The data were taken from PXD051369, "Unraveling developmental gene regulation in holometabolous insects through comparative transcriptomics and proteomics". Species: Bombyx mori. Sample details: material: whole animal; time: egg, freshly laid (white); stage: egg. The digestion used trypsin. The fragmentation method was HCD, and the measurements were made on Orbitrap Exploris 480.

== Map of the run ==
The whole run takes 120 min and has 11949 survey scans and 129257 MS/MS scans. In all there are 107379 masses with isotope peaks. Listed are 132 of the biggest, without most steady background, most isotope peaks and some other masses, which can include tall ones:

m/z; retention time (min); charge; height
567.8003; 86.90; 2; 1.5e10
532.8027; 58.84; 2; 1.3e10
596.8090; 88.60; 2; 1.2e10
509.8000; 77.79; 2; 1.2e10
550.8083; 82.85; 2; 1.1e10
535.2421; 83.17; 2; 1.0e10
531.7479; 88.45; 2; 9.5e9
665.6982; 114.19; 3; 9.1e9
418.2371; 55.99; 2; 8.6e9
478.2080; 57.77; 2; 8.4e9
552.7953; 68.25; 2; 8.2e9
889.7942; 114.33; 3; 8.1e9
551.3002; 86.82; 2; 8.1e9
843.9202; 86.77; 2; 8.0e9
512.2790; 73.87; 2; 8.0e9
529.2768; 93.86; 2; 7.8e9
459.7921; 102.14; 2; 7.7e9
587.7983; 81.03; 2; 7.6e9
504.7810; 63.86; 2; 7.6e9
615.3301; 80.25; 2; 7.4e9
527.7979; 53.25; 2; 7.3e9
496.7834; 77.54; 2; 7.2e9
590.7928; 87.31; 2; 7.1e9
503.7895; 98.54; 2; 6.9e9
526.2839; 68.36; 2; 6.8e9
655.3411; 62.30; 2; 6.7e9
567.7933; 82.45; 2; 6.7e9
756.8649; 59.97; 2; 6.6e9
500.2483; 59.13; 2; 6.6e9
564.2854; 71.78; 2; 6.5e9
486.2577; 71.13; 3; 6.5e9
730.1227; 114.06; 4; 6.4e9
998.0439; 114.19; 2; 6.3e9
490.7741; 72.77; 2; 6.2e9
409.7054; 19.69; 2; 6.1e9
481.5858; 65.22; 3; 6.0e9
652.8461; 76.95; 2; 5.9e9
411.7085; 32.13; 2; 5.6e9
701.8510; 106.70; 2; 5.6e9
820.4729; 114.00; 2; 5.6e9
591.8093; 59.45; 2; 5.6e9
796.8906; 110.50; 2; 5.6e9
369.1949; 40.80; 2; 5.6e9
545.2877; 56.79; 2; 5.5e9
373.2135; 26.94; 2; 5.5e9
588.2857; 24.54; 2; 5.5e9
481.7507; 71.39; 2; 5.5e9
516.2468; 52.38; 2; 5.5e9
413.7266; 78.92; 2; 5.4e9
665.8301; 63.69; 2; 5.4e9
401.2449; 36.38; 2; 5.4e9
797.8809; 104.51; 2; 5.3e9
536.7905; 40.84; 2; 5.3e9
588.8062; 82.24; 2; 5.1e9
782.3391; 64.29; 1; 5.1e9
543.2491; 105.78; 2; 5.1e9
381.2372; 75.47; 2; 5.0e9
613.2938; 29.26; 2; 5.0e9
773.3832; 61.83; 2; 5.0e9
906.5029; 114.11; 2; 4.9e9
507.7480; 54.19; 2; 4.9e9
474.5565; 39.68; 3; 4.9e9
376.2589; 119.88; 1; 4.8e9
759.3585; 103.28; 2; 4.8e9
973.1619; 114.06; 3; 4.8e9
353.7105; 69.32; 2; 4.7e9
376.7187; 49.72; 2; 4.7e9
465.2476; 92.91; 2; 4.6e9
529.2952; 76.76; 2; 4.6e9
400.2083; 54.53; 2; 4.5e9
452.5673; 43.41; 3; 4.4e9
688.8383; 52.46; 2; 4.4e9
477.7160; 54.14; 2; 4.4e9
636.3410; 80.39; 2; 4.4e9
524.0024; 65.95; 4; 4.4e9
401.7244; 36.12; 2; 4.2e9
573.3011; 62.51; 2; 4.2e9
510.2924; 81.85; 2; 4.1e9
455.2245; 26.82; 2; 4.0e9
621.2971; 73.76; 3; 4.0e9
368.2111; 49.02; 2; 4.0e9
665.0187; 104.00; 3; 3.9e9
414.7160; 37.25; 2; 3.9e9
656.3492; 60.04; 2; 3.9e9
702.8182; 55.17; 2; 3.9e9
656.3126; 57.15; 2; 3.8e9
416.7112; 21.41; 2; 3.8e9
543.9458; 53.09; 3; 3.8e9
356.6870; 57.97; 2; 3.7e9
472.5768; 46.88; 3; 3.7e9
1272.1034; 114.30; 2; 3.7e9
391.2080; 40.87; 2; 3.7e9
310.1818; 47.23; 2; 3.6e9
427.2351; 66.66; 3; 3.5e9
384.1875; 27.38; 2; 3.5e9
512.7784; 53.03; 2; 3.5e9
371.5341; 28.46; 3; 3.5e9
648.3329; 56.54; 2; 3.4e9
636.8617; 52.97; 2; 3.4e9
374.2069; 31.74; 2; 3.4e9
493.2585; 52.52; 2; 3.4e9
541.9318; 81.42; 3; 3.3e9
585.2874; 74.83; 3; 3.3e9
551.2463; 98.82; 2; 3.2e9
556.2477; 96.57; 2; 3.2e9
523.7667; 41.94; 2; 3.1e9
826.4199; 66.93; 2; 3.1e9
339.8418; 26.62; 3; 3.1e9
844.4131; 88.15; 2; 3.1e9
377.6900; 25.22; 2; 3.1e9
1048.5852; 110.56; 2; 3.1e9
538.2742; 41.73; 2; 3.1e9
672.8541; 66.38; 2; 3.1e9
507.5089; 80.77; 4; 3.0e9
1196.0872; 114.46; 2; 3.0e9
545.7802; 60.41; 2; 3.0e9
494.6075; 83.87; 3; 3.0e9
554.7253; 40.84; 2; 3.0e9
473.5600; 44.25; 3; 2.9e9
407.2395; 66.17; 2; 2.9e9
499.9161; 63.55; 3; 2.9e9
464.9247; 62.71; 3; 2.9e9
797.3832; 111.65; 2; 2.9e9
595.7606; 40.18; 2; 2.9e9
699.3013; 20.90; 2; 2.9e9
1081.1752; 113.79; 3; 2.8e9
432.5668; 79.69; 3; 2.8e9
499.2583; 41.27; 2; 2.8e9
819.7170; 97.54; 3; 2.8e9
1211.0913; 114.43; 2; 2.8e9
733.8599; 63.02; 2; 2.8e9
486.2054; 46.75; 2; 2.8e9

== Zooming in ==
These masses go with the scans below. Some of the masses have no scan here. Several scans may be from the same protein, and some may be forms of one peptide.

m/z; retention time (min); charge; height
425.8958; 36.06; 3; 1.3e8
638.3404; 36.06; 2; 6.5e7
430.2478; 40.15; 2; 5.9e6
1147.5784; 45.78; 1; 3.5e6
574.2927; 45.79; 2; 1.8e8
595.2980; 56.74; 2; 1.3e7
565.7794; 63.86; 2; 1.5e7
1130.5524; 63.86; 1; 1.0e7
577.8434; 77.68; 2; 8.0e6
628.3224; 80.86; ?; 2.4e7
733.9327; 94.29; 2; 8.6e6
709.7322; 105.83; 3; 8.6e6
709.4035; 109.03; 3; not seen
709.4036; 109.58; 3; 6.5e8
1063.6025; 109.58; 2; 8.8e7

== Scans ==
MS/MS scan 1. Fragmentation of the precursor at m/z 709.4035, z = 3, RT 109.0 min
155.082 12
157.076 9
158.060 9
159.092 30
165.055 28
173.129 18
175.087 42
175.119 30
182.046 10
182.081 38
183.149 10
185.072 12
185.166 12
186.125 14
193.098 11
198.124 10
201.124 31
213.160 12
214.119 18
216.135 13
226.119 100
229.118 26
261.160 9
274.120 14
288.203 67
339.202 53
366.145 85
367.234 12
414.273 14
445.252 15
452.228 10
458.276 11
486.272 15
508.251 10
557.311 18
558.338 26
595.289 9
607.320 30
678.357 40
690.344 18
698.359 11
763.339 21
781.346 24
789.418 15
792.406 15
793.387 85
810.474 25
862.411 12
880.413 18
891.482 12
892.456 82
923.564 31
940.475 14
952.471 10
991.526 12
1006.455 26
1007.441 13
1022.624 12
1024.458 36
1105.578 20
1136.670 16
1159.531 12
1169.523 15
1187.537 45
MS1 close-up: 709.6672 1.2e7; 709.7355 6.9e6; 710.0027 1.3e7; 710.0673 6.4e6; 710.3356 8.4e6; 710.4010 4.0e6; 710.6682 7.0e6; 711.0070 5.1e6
Interpretation: IDLSKPGVIVNVVNAGFDLR
Estimated confidence: high
Assigned peaks:
m/z 288.203: y(2)
m/z 678.357: y(6)
m/z 923.564: b(9)
m/z 201.124: a(2)
m/z 175.119: y(1)
m/z 607.320: y(5)
m/z 229.118: b(2)
m/z 810.474: b(8)
m/z 1136.670: b(11)
m/z 792.406: y(7)
m/z 1022.624: b(10)
m/z 367.234: int. PGVI

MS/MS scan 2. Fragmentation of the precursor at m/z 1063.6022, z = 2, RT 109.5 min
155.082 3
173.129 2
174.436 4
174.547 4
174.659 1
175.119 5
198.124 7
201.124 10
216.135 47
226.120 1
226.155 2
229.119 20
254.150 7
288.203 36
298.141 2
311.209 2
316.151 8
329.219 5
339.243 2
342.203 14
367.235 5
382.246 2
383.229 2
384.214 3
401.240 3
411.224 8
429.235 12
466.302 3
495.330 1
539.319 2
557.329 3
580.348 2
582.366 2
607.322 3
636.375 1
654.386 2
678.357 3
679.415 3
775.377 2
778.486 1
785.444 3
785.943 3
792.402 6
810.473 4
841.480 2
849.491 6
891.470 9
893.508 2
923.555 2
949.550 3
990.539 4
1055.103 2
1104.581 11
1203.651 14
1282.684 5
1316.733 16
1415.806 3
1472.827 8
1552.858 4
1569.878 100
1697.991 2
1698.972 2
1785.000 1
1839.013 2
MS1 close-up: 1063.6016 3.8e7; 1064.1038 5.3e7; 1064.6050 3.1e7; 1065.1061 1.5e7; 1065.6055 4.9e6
The same neutral mass as scan 1, in a different charge state. Shared peaks include that scan's b(2), b(8), b(9), y(1), y(2), y(5), y(6) and y(7).
Interpretation: IDLSKPGVIVNVVNAGFDLR
Estimated confidence: high
Assigned peaks:
m/z 1569.878: y(15)
m/z 216.135: int. SK
m/z 288.203: y(2)
m/z 229.119: b(2)
m/z 1316.733: y(12)
m/z 342.203: b(3)
m/z 1203.651: y(11)
m/z 429.235: b(4)
m/z 1104.581: y(10)
m/z 201.124: a(2)
m/z 891.470: y(8)
m/z 316.151: int. DLS
m/z 1472.827: y(14)
m/z 411.224: b(4)-H2O
m/z 254.150: int. PGV
m/z 198.124: int. SK-H2O
m/z 792.402: y(7)
m/z 849.491: y(16)^2+
m/z 175.119: y(1)
m/z 329.219: int. LSK
m/z 367.235: int. PGVI
m/z 1552.858: y(15)-NH3
m/z 990.539: y(9)
m/z 810.473: b(8)
m/z 785.943: y(15)^2+ iso1
m/z 557.329: b(5)
m/z 785.444: y(15)^2+
m/z 466.302: int. PGVIV
m/z 678.357: y(6)
m/z 607.322: y(5)
m/z 1415.806: y(13)
m/z 949.550: y(18)^2+
m/z 401.240: a(4)
m/z 155.082: int. PG
m/z 298.141: int. DLS-H2O
m/z 923.555: b(9)
m/z 382.246: int. KPGV
m/z 311.209: int. LSK-H2O
m/z 539.319: b(5)-H2O
m/z 654.386: b(6)
m/z 226.155: int. KP
m/z 580.348: int. PGVIVN
m/z 1839.013: b(18)
m/z 775.377: y(7)-NH3
m/z 1785.000: y(17)
m/z 636.375: b(6)-H2O

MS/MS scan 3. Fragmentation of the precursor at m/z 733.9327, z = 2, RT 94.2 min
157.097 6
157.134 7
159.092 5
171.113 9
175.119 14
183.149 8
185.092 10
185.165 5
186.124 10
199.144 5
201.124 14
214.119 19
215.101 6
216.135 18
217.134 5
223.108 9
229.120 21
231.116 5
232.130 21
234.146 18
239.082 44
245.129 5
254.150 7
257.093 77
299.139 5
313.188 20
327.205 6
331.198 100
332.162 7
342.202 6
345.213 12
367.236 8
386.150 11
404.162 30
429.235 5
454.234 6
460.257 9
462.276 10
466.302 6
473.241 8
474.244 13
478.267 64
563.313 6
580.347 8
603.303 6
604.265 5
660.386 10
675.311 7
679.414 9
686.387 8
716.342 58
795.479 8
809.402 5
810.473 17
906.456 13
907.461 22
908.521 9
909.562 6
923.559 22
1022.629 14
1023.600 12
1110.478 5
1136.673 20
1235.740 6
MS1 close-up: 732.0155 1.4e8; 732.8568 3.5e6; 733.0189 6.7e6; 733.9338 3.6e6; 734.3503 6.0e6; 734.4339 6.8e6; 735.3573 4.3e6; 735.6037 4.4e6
Relative to scan 1, this peptide measures about 659.34 Da lighter. The peaks in common include that scan's b(2), b(8), b(9), b(10) and b(11).
Interpretation: IDLSKPGVIVNVVN
Estimated confidence: high
Assigned peaks:
m/z 331.198: y(3)
m/z 923.559: b(9)
m/z 229.120: b(2)
m/z 232.130: y(2)
m/z 313.188: y(3)-H2O
m/z 1136.673: b(11)
m/z 214.119: y(2)-H2O
m/z 810.473: b(8)
m/z 201.124: a(2)
m/z 1022.629: b(10)
m/z 462.276: b(9)^2+
m/z 580.347: int. PGVIVN
m/z 367.236: int. PGVI
m/z 254.150: int. PGV
m/z 466.302: int. PGVIV
m/z 1235.740: b(12)
m/z 342.202: b(3)
m/z 215.101: y(2)-NH3
m/z 327.205: int. IVN
m/z 429.235: b(4)

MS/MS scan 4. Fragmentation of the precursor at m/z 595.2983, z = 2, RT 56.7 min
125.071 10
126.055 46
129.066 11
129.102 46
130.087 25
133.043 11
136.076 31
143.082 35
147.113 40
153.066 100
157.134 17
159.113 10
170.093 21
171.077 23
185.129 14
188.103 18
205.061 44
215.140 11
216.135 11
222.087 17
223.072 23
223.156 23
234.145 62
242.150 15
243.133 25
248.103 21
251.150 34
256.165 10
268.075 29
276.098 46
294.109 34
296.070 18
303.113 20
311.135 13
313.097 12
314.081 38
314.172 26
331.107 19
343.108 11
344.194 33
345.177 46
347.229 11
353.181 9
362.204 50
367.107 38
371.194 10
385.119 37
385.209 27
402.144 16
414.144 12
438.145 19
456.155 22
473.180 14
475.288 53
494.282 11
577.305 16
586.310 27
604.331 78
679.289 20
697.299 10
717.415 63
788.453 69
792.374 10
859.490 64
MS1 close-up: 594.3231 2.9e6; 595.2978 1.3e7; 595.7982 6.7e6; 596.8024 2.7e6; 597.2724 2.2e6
Interpretation: [+42.0106]-QC[+57.0215]AAIEIQSK
Estimated confidence: medium
Assigned peaks:
m/z 604.331: y(5)
m/z 788.453: y(7)
m/z 859.490: y(8)
m/z 717.415: y(6)
m/z 234.145: y(2)
m/z 475.288: y(4)
m/z 362.204: y(3)
m/z 129.102: y(1)-H2O
m/z 345.177: y(3)-NH3
m/z 147.113: y(1)
m/z 314.081: b(2)-NH3
m/z 385.119: b(3)-NH3
m/z 143.082: a(1)
m/z 344.194: y(3)-H2O
m/z 385.209: int. AAIE
m/z 314.172: int. AIE
m/z 243.133: int. IE
m/z 130.087: y(1)-NH3
m/z 171.077: b(1)
m/z 456.155: b(4)-NH3
m/z 303.113: a(2)
m/z 331.107: b(2)
m/z 157.134: int. AI-CO
m/z 402.144: b(3)
m/z 242.150: int. IQ
m/z 185.129: int. AI
m/z 473.180: b(4)
m/z 313.097: b(2)-H2O
m/z 215.140: int. IE-CO
m/z 133.043: Imm-C(cam)
m/z 216.135: y(2)-H2O
m/z 697.299: b(6)-H2O
m/z 371.194: int. EIQ
m/z 256.165: int. AAI
m/z 353.181: int. EIQ-H2O

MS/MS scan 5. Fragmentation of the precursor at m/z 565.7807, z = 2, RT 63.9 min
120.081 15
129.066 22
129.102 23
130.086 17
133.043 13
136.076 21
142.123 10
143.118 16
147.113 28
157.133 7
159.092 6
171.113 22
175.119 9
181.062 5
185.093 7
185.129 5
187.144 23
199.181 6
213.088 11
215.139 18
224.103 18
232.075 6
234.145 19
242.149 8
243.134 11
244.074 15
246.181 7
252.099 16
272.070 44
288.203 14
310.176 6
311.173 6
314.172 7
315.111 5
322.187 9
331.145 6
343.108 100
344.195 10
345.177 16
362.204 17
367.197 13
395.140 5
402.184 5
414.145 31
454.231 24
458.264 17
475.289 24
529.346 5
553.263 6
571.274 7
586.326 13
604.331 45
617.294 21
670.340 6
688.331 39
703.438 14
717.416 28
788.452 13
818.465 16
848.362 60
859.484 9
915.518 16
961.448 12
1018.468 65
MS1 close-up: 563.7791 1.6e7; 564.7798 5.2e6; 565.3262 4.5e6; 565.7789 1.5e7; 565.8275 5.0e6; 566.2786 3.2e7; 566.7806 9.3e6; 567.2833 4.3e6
Interpretation: [-17.0265]-QC[+57.0215]AAIEIQSK
Estimated confidence: high
Assigned peaks:
m/z 343.108: b(3)
m/z 604.331: y(5)
m/z 272.070: b(2)
m/z 414.145: b(4)
m/z 147.113: y(1)
m/z 717.416: y(6)
m/z 475.289: y(4)
m/z 129.102: y(1)-H2O
m/z 234.145: y(2)
m/z 215.139: int. IE-CO
m/z 362.204: y(3)
m/z 458.264: y(4)-NH3
m/z 130.086: y(1)-NH3
m/z 345.177: y(3)-NH3
m/z 244.074: a(2)
m/z 133.043: Imm-C(cam)
m/z 788.452: y(7)
m/z 586.326: y(5)-H2O
m/z 243.134: int. IE
m/z 344.195: y(3)-H2O
m/z 859.484: y(8)
m/z 242.149: int. IQ
m/z 157.133: int. AI-CO
m/z 314.172: int. AIE
m/z 232.075: int. C[+57.0215]A
m/z 185.129: int. AI
m/z 315.111: a(3)
Probably co-isolated: IGLC[+57.0215]AYSGYK (2+, m/z 566.28): b(2) 171.113, y(2) 310.176, y(3) 367.197, y(4) 454.231, y(5) 617.294, y(6) 688.331, y(7) 848.362, y(8) 961.448, y(9) 1018.468

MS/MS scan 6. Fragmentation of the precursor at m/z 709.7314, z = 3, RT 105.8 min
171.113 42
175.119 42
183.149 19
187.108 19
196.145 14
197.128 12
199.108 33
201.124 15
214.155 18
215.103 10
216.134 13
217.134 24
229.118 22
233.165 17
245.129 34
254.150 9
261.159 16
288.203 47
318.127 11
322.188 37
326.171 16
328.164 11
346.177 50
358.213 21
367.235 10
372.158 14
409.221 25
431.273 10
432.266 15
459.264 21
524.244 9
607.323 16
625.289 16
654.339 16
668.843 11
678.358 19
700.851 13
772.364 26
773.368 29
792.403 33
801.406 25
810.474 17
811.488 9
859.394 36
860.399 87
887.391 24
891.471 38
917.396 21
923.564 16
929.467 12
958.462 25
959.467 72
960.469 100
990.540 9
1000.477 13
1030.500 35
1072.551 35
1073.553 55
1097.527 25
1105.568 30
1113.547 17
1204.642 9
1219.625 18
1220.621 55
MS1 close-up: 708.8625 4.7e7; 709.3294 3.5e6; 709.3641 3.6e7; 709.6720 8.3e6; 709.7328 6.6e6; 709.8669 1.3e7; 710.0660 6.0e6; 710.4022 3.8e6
Against scan 2, this peptide measures about 0.98 Da heavier. The peaks in common include scan 2's b(9), y(1), y(2), y(5), y(6), y(7), y(8) and y(9). Shifted by that mass: that scan's y(10) to 1105.568, y(11) to 1204.642.
Interpretation: IDLSKPGVIVN[+0.9840]VVNAGFDLR
Estimated confidence: high
Assigned peaks:
m/z 288.203: y(2)
m/z 175.119: y(1)
m/z 891.471: y(8)
m/z 792.403: y(7)
m/z 1105.568: y(10)
m/z 229.118: b(2)
m/z 678.358: y(6)
m/z 810.474: b(8)
m/z 923.564: b(9)
m/z 607.323: y(5)
m/z 201.124: a(2)
m/z 990.540: y(9)
m/z 1204.642: y(11)

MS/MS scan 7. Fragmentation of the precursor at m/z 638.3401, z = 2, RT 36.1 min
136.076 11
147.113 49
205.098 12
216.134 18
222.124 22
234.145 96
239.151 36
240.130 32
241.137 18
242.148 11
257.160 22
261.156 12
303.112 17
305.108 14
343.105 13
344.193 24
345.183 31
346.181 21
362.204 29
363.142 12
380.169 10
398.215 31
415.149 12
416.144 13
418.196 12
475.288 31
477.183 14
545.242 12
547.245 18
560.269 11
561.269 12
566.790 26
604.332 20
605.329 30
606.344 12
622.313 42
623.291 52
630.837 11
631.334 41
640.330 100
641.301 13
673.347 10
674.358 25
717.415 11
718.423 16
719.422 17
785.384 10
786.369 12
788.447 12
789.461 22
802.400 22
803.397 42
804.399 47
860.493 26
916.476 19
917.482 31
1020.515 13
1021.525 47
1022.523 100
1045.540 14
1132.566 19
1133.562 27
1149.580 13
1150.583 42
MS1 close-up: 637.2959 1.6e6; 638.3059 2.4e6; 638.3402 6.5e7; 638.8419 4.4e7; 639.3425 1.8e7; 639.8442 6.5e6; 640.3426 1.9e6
Relative to scan 5, the neutral mass is about 145.12 Da heavier. Recurring here: that scan's y(1), y(2), y(3), y(4), y(5), y(6) and y(7).
Interpretation: KQC[+57.0215]AAIEIQSK
Estimated confidence: high
Assigned peaks:
m/z 234.145: y(2)
m/z 147.113: y(1)
m/z 239.151: b(2)-H2O
m/z 475.288: y(4)
m/z 362.204: y(3)
m/z 344.193: y(3)-H2O
m/z 257.160: b(2)
m/z 604.332: y(5)
m/z 216.134: y(2)-H2O
m/z 303.112: int. C[+57.0215]AA
m/z 788.447: y(7)
m/z 717.415: y(6)

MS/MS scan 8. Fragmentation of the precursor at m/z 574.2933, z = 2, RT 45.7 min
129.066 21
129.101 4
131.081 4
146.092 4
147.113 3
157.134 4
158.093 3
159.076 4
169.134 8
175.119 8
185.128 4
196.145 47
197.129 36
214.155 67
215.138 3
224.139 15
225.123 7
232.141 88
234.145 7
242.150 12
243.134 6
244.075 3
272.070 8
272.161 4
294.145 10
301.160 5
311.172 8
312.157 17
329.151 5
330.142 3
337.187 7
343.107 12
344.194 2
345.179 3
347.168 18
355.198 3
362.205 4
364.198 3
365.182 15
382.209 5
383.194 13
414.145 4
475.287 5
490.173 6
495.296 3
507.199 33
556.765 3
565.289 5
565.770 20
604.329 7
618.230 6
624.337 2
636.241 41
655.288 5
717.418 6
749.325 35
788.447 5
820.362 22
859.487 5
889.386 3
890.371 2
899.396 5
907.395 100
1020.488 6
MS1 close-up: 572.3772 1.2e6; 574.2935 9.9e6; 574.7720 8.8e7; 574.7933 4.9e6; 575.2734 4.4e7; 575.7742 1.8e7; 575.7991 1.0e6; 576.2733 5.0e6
Against scan 5, this peptide measures about 17.03 Da heavier. Shared peaks include scan 5's y(1), y(2), y(3), y(4), y(5), y(6), y(7) and y(8).
Interpretation: QC[+57.0215]AAIEIQSK
Estimated confidence: fairly high
Assigned peaks:
m/z 343.107: b(3)-NH3
m/z 272.070: b(2)-NH3
m/z 234.145: y(2)
m/z 604.329: y(5)
m/z 717.418: y(6)
m/z 655.288: b(6)-H2O
m/z 859.487: y(8)
m/z 565.289: prec-H2O^2+
m/z 475.287: y(4)
m/z 788.447: y(7)
m/z 362.205: y(3)
m/z 414.145: b(4)-NH3
m/z 129.101: y(1)-H2O
m/z 345.179: y(3)-NH3
m/z 147.113: y(1)
m/z 344.194: y(3)-H2O

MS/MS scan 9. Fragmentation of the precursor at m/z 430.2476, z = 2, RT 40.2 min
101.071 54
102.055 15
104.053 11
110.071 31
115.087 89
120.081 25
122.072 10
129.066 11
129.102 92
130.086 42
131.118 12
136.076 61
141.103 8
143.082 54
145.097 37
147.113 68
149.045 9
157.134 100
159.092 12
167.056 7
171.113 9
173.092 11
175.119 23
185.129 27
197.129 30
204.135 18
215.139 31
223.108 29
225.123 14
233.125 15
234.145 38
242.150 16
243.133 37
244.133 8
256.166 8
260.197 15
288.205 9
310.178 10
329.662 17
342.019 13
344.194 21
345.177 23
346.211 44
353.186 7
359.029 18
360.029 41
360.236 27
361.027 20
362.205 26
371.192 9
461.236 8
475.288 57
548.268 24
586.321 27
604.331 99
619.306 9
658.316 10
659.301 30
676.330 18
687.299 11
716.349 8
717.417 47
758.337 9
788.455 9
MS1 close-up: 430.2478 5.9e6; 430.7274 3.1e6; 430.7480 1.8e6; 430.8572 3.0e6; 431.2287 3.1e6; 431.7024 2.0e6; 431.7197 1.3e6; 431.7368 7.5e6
Against scan 8, the neutral mass is about 288.09 Da lighter. The peaks in common include scan 8's y(1), y(2), y(3), y(4), y(5), y(6) and y(7).
Interpretation: AAIEIQSK
Estimated confidence: high
Assigned peaks:
m/z 604.331: y(5)
m/z 129.102: y(1)-H2O
m/z 115.087: a(2)
m/z 147.113: y(1)
m/z 475.288: y(4)
m/z 101.071: Imm-Q
m/z 143.082: b(2)
m/z 717.417: y(6)
m/z 130.086: y(1)-NH3
m/z 234.145: y(2)
m/z 586.321: y(5)-H2O
m/z 362.205: y(3)
m/z 345.177: y(3)-NH3
m/z 344.194: y(3)-H2O
m/z 102.055: Imm-E
m/z 371.192: int. EIQ
m/z 788.455: y(7)
m/z 256.166: b(3)
m/z 353.186: int. EIQ-H2O

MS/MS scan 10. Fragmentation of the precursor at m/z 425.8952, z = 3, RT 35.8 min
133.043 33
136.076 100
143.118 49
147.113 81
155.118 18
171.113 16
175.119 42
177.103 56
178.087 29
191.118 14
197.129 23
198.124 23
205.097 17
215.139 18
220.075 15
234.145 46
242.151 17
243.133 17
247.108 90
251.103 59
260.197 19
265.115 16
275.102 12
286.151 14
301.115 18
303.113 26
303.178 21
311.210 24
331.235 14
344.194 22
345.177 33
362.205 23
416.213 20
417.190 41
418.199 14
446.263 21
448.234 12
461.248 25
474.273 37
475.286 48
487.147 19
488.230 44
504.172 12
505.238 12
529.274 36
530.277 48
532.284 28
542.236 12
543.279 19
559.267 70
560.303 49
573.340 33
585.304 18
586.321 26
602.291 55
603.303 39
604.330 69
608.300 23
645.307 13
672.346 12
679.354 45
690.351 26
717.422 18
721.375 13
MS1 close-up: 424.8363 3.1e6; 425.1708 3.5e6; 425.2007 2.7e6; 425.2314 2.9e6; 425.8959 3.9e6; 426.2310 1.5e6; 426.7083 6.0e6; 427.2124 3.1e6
Same neutral mass as scan 7, in a different charge state and at about the same time. Shared peaks include scan 7's y(1), y(2), y(3), y(4), y(5) and y(6).
Interpretation: KQC[+57.0215]AAIEIQSK
Estimated confidence: high
Assigned peaks:
m/z 147.113: y(1)
m/z 559.267: b(5)
m/z 604.330: y(5)
m/z 475.286: y(4)
m/z 234.145: y(2)
m/z 488.230: b(4)
m/z 417.190: b(3)
m/z 345.177: y(3)-NH3
m/z 133.043: Imm-C(cam)
m/z 303.113: int. C[+57.0215]AA
m/z 586.321: y(5)-H2O
m/z 362.205: y(3)
m/z 344.194: y(3)-H2O
m/z 717.422: y(6)
m/z 672.346: b(6)
m/z 542.236: b(5)-NH3

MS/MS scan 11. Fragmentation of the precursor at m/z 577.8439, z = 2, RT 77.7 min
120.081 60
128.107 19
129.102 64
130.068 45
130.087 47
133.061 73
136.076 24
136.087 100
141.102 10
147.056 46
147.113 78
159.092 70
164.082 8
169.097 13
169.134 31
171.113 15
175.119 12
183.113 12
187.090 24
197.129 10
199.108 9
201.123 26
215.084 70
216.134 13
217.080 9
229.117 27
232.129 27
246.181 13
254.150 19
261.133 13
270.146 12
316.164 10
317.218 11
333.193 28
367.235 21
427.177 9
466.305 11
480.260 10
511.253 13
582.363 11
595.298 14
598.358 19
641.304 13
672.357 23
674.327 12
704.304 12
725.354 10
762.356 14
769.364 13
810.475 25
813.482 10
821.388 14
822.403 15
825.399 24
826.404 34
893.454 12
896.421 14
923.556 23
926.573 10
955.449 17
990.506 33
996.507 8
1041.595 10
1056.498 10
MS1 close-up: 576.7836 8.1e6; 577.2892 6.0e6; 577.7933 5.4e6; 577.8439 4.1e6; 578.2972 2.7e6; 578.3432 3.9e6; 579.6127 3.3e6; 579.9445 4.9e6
Against scan 3, the neutral mass is about 312.18 Da lighter. Shared peaks include scan 3's b(2), b(8), b(9) and y(2).
Interpretation: IDLSKPGVIVN
Estimated confidence: high
Assigned peaks:
m/z 133.061: y(1)
m/z 229.117: b(2)
m/z 232.129: y(2)
m/z 201.123: a(2)
m/z 810.475: b(8)
m/z 923.556: b(9)
m/z 598.358: y(6)
m/z 813.482: y(8)
m/z 926.573: y(9)
m/z 1041.595: y(10)

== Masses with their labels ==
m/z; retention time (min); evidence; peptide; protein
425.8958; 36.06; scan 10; KQC[+57.0215]AAIEIQSK; I
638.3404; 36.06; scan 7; KQC[+57.0215]AAIEIQSK; I
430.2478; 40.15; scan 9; AAIEIQSK; I
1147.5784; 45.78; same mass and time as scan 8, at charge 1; QC[+57.0215]AAIEIQSK; I
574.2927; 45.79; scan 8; QC[+57.0215]AAIEIQSK; I
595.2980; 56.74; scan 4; [+42.0106]-QC[+57.0215]AAIEIQSK (uncertain); I, if the peptide is right
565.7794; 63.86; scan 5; [-17.0265]-QC[+57.0215]AAIEIQSK; I
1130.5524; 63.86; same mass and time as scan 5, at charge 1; [-17.0265]-QC[+57.0215]AAIEIQSK; I
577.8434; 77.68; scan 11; IDLSKPGVIVN; I
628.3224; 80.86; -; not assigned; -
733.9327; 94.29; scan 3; IDLSKPGVIVNVVN; I
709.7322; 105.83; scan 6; IDLSKPGVIVN[+0.9840]VVNAGFDLR; I
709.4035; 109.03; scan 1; IDLSKPGVIVNVVNAGFDLR; I
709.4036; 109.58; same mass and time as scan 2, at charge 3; IDLSKPGVIVNVVNAGFDLR; I
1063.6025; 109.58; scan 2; IDLSKPGVIVNVVNAGFDLR; I

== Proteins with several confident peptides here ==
- Scans 1, 2, 3, 5, 6, 7, 8, 9, 10 and 11: 6 peptides of Apolipophorin protein (I, G1UIS8). These scans cover residues 2062-2092 of its 3317 residues. Scan 4 may belong here too.